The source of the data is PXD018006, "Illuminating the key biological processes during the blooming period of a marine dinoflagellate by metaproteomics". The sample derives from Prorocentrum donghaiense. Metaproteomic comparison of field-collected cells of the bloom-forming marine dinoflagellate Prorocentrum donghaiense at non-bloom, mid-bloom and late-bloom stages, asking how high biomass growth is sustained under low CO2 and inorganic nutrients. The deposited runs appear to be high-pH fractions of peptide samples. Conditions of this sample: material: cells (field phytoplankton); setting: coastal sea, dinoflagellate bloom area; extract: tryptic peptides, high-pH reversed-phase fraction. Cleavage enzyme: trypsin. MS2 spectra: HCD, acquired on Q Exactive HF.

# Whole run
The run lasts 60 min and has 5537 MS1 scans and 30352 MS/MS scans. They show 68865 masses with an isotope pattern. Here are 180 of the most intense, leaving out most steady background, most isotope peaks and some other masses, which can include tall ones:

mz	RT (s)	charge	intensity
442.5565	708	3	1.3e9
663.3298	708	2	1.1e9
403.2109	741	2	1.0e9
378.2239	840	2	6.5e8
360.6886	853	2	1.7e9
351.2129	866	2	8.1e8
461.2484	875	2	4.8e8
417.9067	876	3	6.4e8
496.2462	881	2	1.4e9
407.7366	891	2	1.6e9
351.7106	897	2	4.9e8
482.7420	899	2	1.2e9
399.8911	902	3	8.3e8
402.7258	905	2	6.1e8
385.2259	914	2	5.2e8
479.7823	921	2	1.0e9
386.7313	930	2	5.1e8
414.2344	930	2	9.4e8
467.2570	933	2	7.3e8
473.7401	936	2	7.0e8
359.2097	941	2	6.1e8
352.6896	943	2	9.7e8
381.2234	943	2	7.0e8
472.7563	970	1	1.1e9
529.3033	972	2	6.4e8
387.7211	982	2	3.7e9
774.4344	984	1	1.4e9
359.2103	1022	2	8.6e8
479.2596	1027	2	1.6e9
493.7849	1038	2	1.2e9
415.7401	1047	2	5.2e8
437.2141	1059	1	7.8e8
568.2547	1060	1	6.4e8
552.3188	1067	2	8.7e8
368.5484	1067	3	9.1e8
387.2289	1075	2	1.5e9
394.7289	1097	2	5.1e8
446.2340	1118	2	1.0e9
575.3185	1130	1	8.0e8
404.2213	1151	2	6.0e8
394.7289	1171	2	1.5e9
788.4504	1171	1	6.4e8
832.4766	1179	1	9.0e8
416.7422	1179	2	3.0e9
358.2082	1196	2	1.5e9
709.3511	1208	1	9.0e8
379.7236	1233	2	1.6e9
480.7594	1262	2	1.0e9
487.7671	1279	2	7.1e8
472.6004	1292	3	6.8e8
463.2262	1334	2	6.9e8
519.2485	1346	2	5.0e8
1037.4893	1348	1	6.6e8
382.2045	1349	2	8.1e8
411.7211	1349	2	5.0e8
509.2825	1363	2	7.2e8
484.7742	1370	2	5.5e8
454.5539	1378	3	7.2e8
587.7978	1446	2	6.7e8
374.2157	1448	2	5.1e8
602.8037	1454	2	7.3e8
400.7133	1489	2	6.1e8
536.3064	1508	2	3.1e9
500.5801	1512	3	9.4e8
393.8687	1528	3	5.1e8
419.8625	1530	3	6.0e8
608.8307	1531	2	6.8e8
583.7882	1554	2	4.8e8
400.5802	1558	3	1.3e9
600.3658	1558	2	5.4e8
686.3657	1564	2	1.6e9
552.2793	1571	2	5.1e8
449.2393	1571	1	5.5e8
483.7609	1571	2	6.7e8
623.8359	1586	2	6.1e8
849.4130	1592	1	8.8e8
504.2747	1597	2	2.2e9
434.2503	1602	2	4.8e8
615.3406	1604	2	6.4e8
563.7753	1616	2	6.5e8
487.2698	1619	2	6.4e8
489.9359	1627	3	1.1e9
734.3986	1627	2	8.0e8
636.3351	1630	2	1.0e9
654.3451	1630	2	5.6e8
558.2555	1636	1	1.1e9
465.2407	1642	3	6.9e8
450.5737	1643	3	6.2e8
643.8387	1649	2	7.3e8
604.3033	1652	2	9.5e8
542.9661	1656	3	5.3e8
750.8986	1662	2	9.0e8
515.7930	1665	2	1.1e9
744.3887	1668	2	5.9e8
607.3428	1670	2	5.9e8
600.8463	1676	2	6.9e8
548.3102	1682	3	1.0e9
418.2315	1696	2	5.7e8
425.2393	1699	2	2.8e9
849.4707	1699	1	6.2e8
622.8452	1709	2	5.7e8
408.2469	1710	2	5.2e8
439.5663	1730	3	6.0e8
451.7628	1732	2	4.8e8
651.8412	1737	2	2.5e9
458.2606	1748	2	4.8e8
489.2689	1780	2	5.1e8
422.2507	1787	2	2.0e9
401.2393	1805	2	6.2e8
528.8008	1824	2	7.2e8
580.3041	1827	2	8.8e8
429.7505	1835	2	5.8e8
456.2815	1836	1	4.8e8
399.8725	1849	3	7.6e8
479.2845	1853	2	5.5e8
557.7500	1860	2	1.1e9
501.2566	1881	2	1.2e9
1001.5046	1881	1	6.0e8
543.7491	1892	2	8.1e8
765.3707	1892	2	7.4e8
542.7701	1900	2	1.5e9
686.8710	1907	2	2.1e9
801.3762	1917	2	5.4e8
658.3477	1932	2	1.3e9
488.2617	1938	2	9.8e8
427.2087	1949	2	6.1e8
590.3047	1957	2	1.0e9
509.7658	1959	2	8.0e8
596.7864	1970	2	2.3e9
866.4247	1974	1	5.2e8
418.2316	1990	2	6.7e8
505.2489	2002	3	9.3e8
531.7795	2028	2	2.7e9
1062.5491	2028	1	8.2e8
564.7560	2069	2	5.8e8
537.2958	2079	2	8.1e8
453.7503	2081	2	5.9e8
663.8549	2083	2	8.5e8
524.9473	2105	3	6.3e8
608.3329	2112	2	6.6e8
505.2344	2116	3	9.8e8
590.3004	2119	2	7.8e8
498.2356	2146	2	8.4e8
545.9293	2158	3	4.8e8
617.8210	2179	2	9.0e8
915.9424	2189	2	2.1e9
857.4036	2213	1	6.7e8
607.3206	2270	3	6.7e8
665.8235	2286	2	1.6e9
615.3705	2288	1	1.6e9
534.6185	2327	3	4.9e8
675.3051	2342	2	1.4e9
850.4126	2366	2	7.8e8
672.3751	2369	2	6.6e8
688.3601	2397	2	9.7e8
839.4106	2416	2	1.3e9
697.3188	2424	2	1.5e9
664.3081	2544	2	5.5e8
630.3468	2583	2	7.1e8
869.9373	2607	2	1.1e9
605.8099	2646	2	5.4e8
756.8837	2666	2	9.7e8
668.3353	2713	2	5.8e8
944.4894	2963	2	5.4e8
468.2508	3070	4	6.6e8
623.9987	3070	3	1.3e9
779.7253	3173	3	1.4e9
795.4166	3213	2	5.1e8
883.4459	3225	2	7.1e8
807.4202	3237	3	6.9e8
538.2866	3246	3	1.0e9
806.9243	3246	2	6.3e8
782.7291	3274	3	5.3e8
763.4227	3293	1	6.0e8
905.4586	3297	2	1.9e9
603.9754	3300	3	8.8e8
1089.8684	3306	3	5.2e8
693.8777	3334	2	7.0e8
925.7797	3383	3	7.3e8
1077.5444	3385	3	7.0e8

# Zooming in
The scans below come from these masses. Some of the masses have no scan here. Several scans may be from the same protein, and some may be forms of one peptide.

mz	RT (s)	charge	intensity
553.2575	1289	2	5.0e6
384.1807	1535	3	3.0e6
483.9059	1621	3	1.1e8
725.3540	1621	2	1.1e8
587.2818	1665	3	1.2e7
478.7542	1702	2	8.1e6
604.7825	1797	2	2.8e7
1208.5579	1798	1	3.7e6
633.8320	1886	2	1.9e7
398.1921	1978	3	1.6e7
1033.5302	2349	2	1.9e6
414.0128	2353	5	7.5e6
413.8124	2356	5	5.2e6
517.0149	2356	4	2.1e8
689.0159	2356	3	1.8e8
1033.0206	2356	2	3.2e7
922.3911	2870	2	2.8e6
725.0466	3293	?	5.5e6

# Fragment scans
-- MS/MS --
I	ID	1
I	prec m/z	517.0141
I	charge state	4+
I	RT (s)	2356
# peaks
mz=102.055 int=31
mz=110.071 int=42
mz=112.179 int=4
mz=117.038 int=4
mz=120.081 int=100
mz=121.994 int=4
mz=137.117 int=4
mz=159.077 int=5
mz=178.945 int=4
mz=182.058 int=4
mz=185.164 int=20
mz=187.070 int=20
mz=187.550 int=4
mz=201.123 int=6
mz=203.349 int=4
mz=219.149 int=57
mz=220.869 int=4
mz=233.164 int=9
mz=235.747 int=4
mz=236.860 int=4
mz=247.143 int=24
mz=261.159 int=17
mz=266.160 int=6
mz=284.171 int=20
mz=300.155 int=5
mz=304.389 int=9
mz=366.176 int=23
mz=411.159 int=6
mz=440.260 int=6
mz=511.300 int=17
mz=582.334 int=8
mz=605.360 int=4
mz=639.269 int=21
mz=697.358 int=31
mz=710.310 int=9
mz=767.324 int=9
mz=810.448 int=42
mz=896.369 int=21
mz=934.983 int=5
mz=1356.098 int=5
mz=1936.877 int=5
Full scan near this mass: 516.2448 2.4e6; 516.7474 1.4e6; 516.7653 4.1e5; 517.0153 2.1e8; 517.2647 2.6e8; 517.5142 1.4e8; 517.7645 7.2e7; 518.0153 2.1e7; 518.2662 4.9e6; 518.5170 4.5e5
Sequences that fit:
  DIHTGDAGEIFVIDAAGVHK: 99%
Peak labels:
imm. E: 102.055
imm. H: 110.071
imm. F: 120.081
internal TG: 159.077
internal DA: 187.070
a2: 201.123
internal FV-CO: 219.149
internal IF-CO: 233.164
internal FV: 247.143
internal IF: 261.159
y2-H2O: 266.160
y2: 284.171
internal GEI: 300.155
b3: 366.176
internal HTGD: 411.159
y4: 440.260
y5: 511.300
y6: 582.334
b6: 639.269
y7: 697.358
b7: 710.310
b8: 767.324
y8: 810.448
b9: 896.369

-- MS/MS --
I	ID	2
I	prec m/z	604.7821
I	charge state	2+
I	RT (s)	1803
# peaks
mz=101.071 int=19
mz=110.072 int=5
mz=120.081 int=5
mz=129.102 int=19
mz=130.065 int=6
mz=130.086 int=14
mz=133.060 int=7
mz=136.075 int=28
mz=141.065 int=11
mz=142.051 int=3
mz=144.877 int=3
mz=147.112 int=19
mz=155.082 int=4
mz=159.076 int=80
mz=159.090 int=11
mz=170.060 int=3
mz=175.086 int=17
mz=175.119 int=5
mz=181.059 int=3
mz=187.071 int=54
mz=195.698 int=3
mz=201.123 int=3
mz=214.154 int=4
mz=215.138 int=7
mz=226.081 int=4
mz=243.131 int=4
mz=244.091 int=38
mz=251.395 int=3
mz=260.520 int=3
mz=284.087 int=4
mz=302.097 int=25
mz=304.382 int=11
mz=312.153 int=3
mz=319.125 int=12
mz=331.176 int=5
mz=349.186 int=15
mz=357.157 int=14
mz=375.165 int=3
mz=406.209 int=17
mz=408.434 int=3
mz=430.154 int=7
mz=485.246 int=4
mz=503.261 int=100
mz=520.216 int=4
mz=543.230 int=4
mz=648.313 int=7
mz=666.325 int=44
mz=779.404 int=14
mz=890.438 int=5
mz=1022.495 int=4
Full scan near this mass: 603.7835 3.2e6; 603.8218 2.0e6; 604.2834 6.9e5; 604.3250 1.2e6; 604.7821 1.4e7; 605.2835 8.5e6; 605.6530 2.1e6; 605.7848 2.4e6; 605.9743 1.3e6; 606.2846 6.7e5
Sequences that fit:
  DADQIYPGW[Oxidation]K: 90%
Peak labels:
imm. Q: 101.071
y1-H2O: 129.102
y1-NH3: 130.086
imm. Y: 136.075
y1: 147.112
internal PG: 155.082
a2: 159.076
imm. W: 159.090
b2: 187.071
internal DQ: 244.091
b3-H2O: 284.087
b3: 302.097
y2-H2O: 331.176
y2: 349.186
internal PGW[Oxidation]: 357.157
y3: 406.209
b4: 430.154
y4-H2O: 485.246
y4: 503.261
internal YPGW[Oxidation]: 520.216
b5: 543.230
y5: 666.325
y6: 779.404
y7-NH3: 890.438
y8: 1022.495

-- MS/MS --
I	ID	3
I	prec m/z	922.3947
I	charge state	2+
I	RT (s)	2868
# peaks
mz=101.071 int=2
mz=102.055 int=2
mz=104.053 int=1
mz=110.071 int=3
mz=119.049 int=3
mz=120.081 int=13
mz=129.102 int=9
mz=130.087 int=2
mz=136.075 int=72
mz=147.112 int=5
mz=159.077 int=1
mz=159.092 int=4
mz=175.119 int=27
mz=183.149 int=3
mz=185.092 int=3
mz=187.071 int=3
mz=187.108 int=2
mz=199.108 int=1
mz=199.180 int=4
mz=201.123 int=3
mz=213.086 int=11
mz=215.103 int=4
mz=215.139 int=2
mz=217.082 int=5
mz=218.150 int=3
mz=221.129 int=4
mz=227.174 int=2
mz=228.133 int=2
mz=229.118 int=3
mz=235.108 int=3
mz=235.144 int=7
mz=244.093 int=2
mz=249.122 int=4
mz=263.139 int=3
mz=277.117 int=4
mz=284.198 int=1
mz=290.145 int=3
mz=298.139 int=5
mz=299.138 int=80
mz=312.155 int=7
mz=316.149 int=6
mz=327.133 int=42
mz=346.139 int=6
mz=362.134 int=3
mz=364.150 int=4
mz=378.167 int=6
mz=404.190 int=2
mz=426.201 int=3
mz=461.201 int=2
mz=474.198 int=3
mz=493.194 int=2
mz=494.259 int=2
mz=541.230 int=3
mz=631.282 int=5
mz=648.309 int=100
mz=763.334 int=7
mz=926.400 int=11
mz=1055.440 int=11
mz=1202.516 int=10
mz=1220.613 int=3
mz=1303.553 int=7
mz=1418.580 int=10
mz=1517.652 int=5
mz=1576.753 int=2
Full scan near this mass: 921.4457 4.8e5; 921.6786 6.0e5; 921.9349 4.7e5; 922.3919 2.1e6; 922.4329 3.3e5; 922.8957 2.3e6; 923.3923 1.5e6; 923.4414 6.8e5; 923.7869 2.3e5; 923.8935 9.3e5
Sequences that fit:
  YYVDTFEYDPFNDR: 99%
Peak labels:
imm. E: 102.055
imm. F: 120.081
imm. Y: 136.075
y1: 175.119
internal DP-CO: 185.092
internal VD-CO: 187.108
internal DP: 213.086
internal VD: 215.103
internal DT: 217.082
internal TF-CO: 221.129
internal YV-CO: 235.144
internal TF: 249.122
internal YV: 263.139
internal FE: 277.117
y2: 290.145
internal VDT-H2O: 298.139
a2: 299.138
internal VDT: 316.149
b2: 327.133
internal DTF-H2O: 346.139
internal DTF: 364.150
internal YVD: 378.167
y3: 404.190
b3: 426.201
internal DPFN: 474.198
internal DTFE: 493.194
b4: 541.230
y5-NH3: 631.282
y5: 648.309
y6: 763.334
y7: 926.400
y8: 1055.440
y9: 1202.516
y10: 1303.553
y11: 1418.580
y12: 1517.652

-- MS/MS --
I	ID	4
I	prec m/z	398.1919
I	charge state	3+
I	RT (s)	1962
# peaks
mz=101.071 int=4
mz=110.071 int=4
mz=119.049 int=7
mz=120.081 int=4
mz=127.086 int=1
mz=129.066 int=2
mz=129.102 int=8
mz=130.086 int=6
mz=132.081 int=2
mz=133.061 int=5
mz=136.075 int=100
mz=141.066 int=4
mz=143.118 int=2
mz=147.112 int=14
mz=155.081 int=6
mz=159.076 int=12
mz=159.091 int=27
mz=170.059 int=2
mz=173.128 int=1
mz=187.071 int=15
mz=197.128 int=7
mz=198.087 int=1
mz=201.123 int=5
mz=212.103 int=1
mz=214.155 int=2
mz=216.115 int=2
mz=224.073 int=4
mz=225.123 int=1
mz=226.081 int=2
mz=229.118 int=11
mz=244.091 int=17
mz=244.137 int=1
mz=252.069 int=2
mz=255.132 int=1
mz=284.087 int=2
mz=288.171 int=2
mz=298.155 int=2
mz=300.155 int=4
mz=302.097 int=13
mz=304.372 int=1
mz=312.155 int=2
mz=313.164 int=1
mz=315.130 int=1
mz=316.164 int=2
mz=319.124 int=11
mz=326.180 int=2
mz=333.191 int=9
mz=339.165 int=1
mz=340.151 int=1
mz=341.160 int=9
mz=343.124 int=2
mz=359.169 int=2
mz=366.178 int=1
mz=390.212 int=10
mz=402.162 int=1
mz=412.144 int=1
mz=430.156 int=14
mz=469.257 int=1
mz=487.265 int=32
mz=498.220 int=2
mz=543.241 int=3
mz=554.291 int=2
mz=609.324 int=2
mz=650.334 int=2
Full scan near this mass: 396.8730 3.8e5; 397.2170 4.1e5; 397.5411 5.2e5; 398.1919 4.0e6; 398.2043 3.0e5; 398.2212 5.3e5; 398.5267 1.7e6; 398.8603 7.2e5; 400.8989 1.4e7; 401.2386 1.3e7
Compared with scan 2, this peptide measures about 16.00 Da lighter. Recurring here: that scan's b2, b3, b4, b5 and y1. Shifted by that mass: that scan's y2 to 333.191, y3 to 390.212, y4 to 487.265, y5 to 650.334.
Sequences that fit:
  DADQIYPGWK: 99%
Peak labels:
imm. Q: 101.071
internal PG-CO: 127.086
y1-H2O: 129.102
y1-NH3: 130.086
imm. Y: 136.075
y1: 147.112
internal PG: 155.081
a2: 159.076
imm. W: 159.091
b2: 187.071
internal DQ: 244.091
y4^2: 244.137
b3-H2O: 284.087
b3: 302.097
internal ADQ: 315.130
y2-NH3: 316.164
y2: 333.191
internal PGW: 341.160
y3: 390.212
a4: 402.162
b4-H2O: 412.144
b4: 430.156
y4-H2O: 469.257
y4: 487.265
b5: 543.241
y5: 650.334

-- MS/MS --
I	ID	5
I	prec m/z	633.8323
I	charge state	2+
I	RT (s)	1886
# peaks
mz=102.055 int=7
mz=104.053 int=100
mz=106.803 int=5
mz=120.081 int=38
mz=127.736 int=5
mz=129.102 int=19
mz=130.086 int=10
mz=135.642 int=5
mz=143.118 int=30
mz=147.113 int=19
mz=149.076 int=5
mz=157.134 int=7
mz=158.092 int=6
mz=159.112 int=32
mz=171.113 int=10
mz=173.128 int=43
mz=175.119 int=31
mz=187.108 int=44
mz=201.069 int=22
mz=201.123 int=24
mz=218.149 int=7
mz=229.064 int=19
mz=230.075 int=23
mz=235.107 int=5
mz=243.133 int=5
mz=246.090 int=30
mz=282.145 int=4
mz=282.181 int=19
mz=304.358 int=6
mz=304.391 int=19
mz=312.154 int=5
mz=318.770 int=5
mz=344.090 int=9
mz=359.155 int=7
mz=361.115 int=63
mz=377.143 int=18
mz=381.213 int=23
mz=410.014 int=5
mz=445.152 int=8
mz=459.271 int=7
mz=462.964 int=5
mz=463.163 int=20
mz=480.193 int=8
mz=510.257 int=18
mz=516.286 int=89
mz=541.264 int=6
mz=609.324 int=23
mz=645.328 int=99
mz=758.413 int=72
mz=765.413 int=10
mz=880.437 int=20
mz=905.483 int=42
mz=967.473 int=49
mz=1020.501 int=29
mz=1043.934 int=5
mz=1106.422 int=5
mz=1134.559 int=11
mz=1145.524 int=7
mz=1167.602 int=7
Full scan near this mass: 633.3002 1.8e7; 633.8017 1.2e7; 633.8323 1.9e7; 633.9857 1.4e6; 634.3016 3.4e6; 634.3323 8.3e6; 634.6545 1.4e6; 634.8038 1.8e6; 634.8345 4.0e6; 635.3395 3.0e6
Sequences that fit:
  VSLSDGVVEYAK: 99%
Peak labels:
imm. E: 102.055
y1-H2O: 129.102
y1-NH3: 130.086
y1: 147.113
a2: 159.112
b2: 187.108
y2-NH3: 201.123
y2: 218.149
b3-H2O: 282.181
internal SDGV: 359.155
y3: 381.213
y4: 510.257
b6-H2O: 541.264
y5: 609.324
y7: 765.413
y8: 880.437
y9: 967.473

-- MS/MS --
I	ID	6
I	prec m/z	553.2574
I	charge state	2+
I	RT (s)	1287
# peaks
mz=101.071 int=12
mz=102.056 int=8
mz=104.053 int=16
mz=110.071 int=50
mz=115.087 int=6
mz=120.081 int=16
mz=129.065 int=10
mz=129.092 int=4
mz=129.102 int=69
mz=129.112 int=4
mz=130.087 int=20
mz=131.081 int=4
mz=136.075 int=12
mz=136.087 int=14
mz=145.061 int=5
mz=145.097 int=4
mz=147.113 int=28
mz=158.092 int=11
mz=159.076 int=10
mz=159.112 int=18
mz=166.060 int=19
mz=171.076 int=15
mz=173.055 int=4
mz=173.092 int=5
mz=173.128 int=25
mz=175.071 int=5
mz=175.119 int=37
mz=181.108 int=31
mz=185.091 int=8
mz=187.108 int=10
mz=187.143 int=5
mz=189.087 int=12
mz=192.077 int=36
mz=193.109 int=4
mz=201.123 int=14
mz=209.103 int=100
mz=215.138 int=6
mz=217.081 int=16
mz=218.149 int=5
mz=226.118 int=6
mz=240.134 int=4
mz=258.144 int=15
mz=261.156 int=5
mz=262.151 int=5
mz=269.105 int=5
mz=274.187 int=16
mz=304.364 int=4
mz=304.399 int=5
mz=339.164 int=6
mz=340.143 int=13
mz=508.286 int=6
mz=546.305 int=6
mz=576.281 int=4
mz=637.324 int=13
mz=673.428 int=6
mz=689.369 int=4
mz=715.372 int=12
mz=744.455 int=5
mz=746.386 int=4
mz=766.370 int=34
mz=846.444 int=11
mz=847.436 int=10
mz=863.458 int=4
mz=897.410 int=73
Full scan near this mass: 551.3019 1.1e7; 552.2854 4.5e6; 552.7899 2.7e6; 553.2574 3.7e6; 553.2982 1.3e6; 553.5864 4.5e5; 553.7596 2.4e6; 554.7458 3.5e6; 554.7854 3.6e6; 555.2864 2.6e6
Sequences that fit: no reliable match

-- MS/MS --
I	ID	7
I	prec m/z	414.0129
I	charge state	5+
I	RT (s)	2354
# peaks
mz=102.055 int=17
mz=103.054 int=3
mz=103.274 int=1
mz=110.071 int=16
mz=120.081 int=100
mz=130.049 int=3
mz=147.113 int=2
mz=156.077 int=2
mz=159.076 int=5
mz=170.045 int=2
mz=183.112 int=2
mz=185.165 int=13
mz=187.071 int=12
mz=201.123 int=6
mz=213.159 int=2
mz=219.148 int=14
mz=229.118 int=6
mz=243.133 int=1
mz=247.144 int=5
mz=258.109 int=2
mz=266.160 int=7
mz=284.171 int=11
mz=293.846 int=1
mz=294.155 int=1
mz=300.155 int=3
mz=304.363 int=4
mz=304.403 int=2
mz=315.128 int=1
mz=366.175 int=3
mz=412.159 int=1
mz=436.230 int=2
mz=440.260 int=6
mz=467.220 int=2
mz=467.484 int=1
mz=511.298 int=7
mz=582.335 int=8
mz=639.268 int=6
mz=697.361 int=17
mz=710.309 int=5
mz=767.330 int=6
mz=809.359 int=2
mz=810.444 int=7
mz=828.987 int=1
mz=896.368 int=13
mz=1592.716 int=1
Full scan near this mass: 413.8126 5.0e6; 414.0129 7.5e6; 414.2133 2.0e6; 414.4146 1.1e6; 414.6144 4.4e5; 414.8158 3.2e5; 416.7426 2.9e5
Sequences that fit:
  DIHTGDAGEIFVIDAAGVHK via the M+1 peak: 99%
Peak labels:
imm. E: 102.055
imm. H: 110.071
imm. F: 120.081
y1: 147.113
internal TG: 159.076
internal VI-CO: 185.165
internal DA: 187.071
a2: 201.123
internal VI: 213.159
internal FV-CO: 219.148
b2: 229.118
internal EI: 243.133
internal FV: 247.144
internal AGE: 258.109
y2-H2O: 266.160
y2: 284.171
internal GVH: 294.155
internal GEI: 300.155
internal DAAG: 315.128
b3: 366.175
y4: 440.260
b4: 467.220
y5: 511.298
y6: 582.335
b6: 639.268
y7: 697.361
b7: 710.309
b8: 767.330
y8: 810.444
b9: 896.368

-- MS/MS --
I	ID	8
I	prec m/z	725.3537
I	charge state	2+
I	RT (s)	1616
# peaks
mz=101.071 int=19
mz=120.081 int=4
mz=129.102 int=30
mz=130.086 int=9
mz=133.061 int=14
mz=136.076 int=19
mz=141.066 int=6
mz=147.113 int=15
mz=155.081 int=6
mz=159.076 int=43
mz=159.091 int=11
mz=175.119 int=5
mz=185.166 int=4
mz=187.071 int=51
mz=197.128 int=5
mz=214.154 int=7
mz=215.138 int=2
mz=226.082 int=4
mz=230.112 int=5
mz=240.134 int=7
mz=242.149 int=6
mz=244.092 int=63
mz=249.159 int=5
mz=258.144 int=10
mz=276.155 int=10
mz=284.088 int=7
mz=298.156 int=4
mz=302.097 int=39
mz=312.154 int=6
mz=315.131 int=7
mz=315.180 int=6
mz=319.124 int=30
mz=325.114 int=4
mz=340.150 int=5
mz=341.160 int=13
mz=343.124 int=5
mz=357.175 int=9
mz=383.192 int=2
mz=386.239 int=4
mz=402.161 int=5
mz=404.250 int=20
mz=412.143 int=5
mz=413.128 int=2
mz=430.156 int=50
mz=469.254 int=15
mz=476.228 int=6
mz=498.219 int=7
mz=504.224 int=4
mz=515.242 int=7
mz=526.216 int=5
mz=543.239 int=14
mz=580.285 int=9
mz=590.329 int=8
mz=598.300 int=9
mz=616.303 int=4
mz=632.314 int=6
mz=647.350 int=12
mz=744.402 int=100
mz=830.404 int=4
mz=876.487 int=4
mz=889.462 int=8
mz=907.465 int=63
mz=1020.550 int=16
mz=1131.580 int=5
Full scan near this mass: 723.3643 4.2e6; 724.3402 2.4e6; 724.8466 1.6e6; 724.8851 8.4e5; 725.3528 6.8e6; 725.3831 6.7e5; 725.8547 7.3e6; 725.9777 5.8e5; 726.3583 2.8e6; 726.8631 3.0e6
Compared with scan 4, the neutral mass is about 257.14 Da heavier. Shared peaks include that scan's b2, b3, b4, b5 and y1. Moved by the same mass: that scan's y2 to 590.329 (y4 here), y3 to 647.350 (y5 here), y4 to 744.402 (y6 here), y5 to 907.465 (y7 here).
Sequences that fit:
  DADQIYPGWKEK: 99%
Peak labels:
imm. Q: 101.071
y1-H2O: 129.102
y1-NH3: 130.086
imm. Y: 136.076
y1: 147.113
internal PG: 155.081
a2: 159.076
imm. W: 159.091
b2: 187.071
internal QI-CO: 214.154
internal QI: 242.149
internal DQ: 244.092
y2-H2O: 258.144
y2: 276.155
b3-H2O: 284.088
b3: 302.097
internal ADQ: 315.131
internal WK: 315.180
internal PGW: 341.160
internal DQI: 357.175
y3-H2O: 386.239
a4: 402.161
y3: 404.250
b4-H2O: 412.143
b4-NH3: 413.128
b4: 430.156
internal PGWK: 469.254
internal YPGW: 504.224
a5: 515.242
b5-NH3: 526.216
b5: 543.239
y4: 590.329
internal PGWKE: 598.300
y5: 647.350
y6: 744.402
y7-H2O: 889.462
y7: 907.465
y8: 1020.550
y9-NH3: 1131.580

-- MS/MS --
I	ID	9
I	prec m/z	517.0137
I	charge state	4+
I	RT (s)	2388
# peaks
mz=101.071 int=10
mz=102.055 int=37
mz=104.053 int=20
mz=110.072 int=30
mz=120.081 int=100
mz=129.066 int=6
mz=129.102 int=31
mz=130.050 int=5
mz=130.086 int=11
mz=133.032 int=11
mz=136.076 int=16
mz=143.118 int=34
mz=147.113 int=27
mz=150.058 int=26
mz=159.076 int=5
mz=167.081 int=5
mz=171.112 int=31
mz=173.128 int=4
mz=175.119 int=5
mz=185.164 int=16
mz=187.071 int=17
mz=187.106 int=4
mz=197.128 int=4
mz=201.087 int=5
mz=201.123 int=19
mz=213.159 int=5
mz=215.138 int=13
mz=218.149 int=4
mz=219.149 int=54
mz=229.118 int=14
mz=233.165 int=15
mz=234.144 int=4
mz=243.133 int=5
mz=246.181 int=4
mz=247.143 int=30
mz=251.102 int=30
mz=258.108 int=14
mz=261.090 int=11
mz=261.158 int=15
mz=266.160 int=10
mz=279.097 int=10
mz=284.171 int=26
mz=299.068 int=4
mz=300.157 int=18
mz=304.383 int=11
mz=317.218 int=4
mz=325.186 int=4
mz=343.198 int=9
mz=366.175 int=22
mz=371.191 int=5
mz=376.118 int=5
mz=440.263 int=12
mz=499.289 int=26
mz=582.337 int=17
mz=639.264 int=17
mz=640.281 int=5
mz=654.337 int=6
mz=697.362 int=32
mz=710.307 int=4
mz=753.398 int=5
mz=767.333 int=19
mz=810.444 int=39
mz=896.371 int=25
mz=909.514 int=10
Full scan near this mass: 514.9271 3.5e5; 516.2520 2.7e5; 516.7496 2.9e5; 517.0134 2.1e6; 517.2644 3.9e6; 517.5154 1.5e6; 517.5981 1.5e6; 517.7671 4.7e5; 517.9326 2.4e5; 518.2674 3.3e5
The same precursor as scan 1. Shared peaks include that scan's b7, b8, b9, y2, y4, y6, y7 and y8.
Sequences that fit:
  DIHTGDAGEIFVIDAAGVHK: 99%
Peak labels:
internal AG-CO: 101.071
imm. E: 102.055
imm. H: 110.072
imm. F: 120.081
internal AG: 129.066
y1-H2O: 129.102
y1-NH3: 130.086
y1: 147.113
internal TG: 159.076
internal VI-CO: 185.164
internal DA: 187.071
a2: 201.123
internal VI: 213.159
internal EI-CO: 215.138
internal FV-CO: 219.149
b2: 229.118
internal IF-CO: 233.165
internal EI: 243.133
internal FV: 247.143
internal AGE: 258.108
internal IF: 261.158
y2-H2O: 266.160
y2: 284.171
internal GEI: 300.157
b3: 366.175
internal AGEI: 371.191
y4: 440.263
y6: 582.337
b6: 639.264
y7: 697.362
b7: 710.307
b8: 767.333
y8: 810.444
b9: 896.371
y9: 909.514

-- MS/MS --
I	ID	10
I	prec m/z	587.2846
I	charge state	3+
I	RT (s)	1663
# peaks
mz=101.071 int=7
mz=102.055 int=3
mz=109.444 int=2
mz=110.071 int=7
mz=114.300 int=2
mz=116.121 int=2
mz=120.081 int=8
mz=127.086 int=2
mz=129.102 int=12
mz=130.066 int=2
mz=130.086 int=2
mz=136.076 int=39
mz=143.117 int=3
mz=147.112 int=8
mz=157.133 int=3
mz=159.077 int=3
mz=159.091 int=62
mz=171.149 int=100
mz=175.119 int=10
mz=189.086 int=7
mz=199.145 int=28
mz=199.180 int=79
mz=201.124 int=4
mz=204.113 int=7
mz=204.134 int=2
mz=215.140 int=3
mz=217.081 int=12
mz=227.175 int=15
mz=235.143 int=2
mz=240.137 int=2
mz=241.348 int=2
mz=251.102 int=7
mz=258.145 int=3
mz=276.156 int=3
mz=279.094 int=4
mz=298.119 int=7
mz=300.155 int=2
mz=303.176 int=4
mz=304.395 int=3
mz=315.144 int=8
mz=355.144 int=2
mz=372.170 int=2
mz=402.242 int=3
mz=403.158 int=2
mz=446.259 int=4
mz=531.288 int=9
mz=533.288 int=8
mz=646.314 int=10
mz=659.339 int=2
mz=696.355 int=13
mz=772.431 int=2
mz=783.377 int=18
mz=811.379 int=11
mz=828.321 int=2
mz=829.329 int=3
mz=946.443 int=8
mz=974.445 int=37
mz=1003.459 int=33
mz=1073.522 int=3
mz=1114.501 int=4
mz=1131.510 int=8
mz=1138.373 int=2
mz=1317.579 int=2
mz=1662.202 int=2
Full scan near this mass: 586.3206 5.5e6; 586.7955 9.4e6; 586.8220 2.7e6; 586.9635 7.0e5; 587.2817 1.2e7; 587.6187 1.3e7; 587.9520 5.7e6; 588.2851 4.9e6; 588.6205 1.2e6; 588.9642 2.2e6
Sequences that fit:
  IISEWQGYHDEVQR: 99%
Peak labels:
imm. Q: 101.071
imm. E: 102.055
imm. H: 110.071
imm. Y: 136.076
imm. W: 159.091
y1: 175.119
internal SE-CO: 189.086
a2: 199.180
internal IS: 201.124
internal SE: 217.081
b2: 227.175
y2: 303.176
y5-NH3^2: 315.144
y3: 402.242
internal SEW: 403.158
y4: 531.288
y5: 646.314
y6: 783.377
y7: 946.443
y8: 1003.459
y9-NH3: 1114.501
y9: 1131.510
y10: 1317.579

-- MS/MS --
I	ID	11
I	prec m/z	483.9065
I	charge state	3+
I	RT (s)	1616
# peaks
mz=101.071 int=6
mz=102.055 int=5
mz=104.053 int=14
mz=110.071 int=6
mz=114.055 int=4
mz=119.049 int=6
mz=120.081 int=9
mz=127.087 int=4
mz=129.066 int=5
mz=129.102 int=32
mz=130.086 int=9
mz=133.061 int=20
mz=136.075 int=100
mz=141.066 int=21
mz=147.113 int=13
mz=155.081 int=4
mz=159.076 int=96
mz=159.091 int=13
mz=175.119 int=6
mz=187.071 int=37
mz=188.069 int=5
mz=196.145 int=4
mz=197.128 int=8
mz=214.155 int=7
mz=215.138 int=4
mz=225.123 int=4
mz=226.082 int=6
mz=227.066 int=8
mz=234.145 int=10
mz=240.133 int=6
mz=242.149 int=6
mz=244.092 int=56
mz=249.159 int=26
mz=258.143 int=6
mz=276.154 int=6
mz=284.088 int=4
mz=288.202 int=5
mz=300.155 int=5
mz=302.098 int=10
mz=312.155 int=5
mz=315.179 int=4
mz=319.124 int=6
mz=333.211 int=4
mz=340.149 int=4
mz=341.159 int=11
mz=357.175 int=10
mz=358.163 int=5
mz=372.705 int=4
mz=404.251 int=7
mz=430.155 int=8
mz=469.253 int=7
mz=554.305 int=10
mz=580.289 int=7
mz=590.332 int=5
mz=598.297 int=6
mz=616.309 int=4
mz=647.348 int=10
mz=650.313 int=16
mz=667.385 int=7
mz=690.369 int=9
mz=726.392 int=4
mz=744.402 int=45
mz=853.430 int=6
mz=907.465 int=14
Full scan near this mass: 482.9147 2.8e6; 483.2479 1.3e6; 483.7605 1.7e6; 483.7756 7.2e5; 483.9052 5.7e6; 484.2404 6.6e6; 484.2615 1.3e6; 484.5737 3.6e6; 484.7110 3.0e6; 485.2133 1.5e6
The same neutral mass as scan 8, at another charge and at about the same time. Recurring here: scan 8's b4, y1, y2, y3, y4, y5, y6 and y7.
Sequences that fit:
  DADQIYPGWKEK: 99%
Peak labels:
imm. Q: 101.071
imm. E: 102.055
internal PG-CO: 127.087
y1-H2O: 129.102
y1-NH3: 130.086
imm. Y: 136.075
y1: 147.113
internal PG: 155.081
a2: 159.076
imm. W: 159.091
b2: 187.071
internal QI-CO: 214.155
internal QI: 242.149
internal DQ: 244.092
y2-H2O: 258.143
y2: 276.154
b3-H2O: 284.088
b3: 302.098
internal WK: 315.179
internal PGW: 341.159
internal DQI: 357.175
y6^2: 372.705
y3: 404.251
b4: 430.155
internal PGWK: 469.253
y4: 590.332
internal PGWKE: 598.297
y5: 647.348
y6-H2O: 726.392
y6: 744.402
y7: 907.465

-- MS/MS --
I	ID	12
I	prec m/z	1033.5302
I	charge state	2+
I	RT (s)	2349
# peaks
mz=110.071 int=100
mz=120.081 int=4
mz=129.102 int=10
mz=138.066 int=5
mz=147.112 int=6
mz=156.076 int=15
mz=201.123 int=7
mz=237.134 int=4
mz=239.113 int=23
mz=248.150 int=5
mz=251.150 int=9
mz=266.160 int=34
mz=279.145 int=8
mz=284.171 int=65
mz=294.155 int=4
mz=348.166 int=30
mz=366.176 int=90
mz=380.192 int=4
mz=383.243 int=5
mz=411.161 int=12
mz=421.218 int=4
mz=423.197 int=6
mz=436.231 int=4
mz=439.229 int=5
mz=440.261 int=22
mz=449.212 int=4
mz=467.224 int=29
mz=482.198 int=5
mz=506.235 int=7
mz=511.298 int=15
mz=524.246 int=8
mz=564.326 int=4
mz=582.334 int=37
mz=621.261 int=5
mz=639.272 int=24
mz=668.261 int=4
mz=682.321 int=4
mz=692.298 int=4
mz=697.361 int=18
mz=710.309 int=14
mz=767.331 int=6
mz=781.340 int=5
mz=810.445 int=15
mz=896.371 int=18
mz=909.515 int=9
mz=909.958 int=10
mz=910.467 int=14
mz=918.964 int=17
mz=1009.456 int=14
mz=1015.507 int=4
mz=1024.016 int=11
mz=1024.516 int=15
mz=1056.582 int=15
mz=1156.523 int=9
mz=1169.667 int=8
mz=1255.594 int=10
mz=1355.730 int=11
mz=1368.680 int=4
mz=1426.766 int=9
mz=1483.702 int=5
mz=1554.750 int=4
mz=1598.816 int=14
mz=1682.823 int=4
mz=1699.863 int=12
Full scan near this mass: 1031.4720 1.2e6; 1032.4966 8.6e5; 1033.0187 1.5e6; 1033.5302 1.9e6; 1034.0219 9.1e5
Sequences that fit:
  DIHTGDAGEIFVIDAAGVHK via the M+1 peak: 90%
Peak labels:
imm. H: 110.071
imm. F: 120.081
y1-H2O: 129.102
y1: 147.112
a2: 201.123
internal VH: 237.134
internal HT: 239.113
internal IH: 251.150
y2-H2O: 266.160
y2: 284.171
internal GVH: 294.155
b3-H2O: 348.166
b3: 366.176
y3: 383.243
internal HTGD: 411.161
a4: 439.229
y4: 440.261
b4-H2O: 449.212
b4: 467.224
b5-H2O: 506.235
y5: 511.298
b5: 524.246
y6: 582.334
b6-H2O: 621.261
b6: 639.272
b7-H2O: 692.298
y7: 697.361
b7: 710.309
b8: 767.331
y8: 810.445
b9: 896.371
y9: 909.515
y18-H2O^2: 909.958
y18-H2O^2 M+1: 910.467
y18^2: 918.964
b10: 1009.456
precursor-H2O^2: 1024.016
precursor-H2O^2 M+1: 1024.516
y10: 1056.582
b11: 1156.523
y11: 1169.667
b12: 1255.594
y13: 1355.730
b13: 1368.680
y14: 1426.766
b14: 1483.702
b15: 1554.750
y16: 1598.816
y17: 1699.863

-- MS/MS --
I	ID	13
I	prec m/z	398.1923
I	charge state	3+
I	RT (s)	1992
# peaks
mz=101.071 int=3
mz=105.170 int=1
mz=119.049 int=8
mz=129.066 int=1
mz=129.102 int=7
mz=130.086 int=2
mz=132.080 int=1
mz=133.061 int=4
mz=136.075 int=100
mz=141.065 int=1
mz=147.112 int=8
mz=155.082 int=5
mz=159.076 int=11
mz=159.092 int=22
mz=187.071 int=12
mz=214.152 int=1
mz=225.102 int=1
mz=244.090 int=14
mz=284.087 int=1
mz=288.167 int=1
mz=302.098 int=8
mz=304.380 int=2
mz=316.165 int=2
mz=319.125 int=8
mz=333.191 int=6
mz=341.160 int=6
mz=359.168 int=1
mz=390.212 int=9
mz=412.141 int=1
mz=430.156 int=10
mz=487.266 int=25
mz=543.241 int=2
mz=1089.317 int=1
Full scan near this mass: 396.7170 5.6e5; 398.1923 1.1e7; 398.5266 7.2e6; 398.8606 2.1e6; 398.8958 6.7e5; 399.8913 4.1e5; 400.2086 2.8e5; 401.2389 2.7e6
The same precursor as scan 4. The peaks in common include scan 4's b2, b3, b4, b5, y1, y2, y3 and y4.
Sequences that fit:
  DADQIYPGWK: 99%
Peak labels:
imm. Q: 101.071
y1-H2O: 129.102
y1-NH3: 130.086
imm. Y: 136.075
y1: 147.112
internal PG: 155.082
a2: 159.076
imm. W: 159.092
b2: 187.071
internal DQ: 244.090
b3-H2O: 284.087
b3: 302.098
y2-NH3: 316.165
y2: 333.191
internal PGW: 341.160
y3: 390.212
b4: 430.156
y4: 487.266
b5: 543.241

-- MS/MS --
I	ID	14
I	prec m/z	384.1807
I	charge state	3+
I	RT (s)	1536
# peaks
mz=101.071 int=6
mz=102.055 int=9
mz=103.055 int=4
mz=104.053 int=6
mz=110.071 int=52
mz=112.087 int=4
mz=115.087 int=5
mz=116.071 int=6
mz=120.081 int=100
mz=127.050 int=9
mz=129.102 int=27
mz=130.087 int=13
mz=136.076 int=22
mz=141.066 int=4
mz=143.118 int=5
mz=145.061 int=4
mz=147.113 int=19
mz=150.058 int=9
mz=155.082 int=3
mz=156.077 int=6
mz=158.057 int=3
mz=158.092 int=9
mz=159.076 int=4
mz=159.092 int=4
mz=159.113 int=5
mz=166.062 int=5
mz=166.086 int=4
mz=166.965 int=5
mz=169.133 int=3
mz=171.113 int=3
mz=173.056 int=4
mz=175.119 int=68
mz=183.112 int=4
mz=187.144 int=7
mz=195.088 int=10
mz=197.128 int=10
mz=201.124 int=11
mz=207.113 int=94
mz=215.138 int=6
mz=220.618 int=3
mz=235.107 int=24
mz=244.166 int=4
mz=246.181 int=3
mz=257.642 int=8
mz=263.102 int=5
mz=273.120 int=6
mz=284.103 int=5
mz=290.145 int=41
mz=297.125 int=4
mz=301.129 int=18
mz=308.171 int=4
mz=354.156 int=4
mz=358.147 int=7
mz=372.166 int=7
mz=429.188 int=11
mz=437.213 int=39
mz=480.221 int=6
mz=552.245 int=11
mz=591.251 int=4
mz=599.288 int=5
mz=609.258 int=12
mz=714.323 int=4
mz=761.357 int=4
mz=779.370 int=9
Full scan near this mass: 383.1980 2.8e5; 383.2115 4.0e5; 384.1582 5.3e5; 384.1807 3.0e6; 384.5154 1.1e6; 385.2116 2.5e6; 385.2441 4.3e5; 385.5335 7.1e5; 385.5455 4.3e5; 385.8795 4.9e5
Sequences that fit:
  AYHGLGDFDR: 99%
Peak labels:
imm. H: 110.071
imm. R-NH3: 112.087
imm. F: 120.081
imm. Y: 136.076
internal GL-CO: 143.118
internal GD-CO: 145.061
y1-NH3: 158.092
internal GL: 171.113
internal GD: 173.056
y1: 175.119
internal HG: 195.088
a2: 207.113
b2: 235.107
internal DF: 263.102
y2-NH3: 273.120
y2: 290.145
internal YH: 301.129
internal HGL: 308.171
b3-H2O: 354.156
b3: 372.166
b4: 429.188
y3: 437.213
y4: 552.245
y5-H2O: 591.251
b6: 599.288
y5: 609.258
b7: 714.323
y7-H2O: 761.357
y7: 779.370

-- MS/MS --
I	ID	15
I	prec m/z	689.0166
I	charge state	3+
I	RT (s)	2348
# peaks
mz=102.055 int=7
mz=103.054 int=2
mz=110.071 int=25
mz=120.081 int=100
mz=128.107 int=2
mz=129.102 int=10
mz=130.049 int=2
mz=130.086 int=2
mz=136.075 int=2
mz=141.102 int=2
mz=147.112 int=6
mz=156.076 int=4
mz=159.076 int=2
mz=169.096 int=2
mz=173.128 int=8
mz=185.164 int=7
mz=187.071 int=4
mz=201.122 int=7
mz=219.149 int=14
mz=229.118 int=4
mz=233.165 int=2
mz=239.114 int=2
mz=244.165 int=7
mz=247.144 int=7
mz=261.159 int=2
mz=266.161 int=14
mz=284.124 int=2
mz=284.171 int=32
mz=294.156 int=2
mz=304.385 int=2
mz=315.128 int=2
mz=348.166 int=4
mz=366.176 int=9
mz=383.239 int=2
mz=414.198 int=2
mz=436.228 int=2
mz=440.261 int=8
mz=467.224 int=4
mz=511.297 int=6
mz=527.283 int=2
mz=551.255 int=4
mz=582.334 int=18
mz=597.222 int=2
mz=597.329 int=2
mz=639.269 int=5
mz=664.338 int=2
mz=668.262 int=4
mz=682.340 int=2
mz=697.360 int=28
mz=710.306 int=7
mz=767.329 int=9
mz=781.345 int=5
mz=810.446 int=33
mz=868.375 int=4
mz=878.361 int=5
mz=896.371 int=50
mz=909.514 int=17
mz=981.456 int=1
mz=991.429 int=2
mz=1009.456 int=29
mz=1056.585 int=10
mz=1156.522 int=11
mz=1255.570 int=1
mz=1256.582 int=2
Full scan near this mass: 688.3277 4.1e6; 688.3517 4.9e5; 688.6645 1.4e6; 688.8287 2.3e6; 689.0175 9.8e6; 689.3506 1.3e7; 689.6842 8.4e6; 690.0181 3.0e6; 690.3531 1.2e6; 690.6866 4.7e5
Same neutral mass as scan 1, at another charge and at about the same time. Recurring here: scan 1's b8, b9, y2, y4, y5, y6, y7 and y8.
Sequences that fit:
  DIHTGDAGEIFVIDAAGVHK: 99%
Peak labels:
imm. E: 102.055
imm. H: 110.071
imm. F: 120.081
y1-H2O: 129.102
y1-NH3: 130.086
y1: 147.112
internal TG: 159.076
internal DA: 187.071
a2: 201.122
internal FV-CO: 219.149
b2: 229.118
internal IF-CO: 233.165
internal HT: 239.114
internal FV: 247.144
internal IF: 261.159
y2-H2O: 266.161
y2: 284.171
internal GVH: 294.156
internal DAAG: 315.128
b3-H2O: 348.166
b3: 366.176
y3: 383.239
y4: 440.261
b4: 467.224
y5: 511.297
y6: 582.334
b6: 639.269
y7: 697.360
b7: 710.306
b8: 767.329
y8: 810.446
a9: 868.375
b9-H2O: 878.361
b9: 896.371
y9: 909.514
a10: 981.456
b10: 1009.456
y10: 1056.585
b11: 1156.522

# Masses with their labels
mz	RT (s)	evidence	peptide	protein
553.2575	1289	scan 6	unlabelled	-
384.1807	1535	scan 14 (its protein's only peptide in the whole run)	AYHGLGDFDR	UDP-N-acetylglucosamine--peptide N-acetylglucosaminyltransferase SPINDLY (A0ABN9TH54) (rests on one peptide)
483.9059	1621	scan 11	DADQIYPGWKEK	rbcL
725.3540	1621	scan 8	DADQIYPGWKEK	rbcL
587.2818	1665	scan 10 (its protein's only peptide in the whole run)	IISEWQGYHDEVQR	UDP-glucose:glycoprotein glucosyltransferase (A0ABN9PT28) (rests on one peptide)
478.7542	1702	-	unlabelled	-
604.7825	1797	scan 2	DADQIYPGW[Oxidation]K	rbcL
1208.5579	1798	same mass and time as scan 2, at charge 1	DADQIYPGW[Oxidation]K	rbcL
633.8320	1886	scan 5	VSLSDGVVEYAK	rbcL
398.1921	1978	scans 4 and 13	DADQIYPGWK	rbcL
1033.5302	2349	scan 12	DIHTGDAGEIFVIDAAGVHK via the M+1 peak	Proteasome subunit beta (A0ABN9VSU4)
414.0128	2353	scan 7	DIHTGDAGEIFVIDAAGVHK via the M+1 peak	Proteasome subunit beta (A0ABN9VSU4)
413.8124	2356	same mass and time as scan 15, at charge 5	DIHTGDAGEIFVIDAAGVHK	Proteasome subunit beta (A0ABN9VSU4)
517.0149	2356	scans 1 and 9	DIHTGDAGEIFVIDAAGVHK	Proteasome subunit beta (A0ABN9VSU4)
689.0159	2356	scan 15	DIHTGDAGEIFVIDAAGVHK	Proteasome subunit beta (A0ABN9VSU4)
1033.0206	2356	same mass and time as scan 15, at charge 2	DIHTGDAGEIFVIDAAGVHK	Proteasome subunit beta (A0ABN9VSU4)
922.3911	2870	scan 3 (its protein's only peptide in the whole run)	YYVDTFEYDPFNDR	TauD/TfdA-like domain-containing protein (A0ABN9VDL2) (rests on one peptide)
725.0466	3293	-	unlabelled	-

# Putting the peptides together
- Scans 2, 4, 5, 8, 11 and 13: 3 peptides of ribulose-bisphosphate carboxylase (rbcL, U3NHZ5, Prorocentrum donghaiense). These scans cover residues 472-483 and 498-509 of its 637 residues.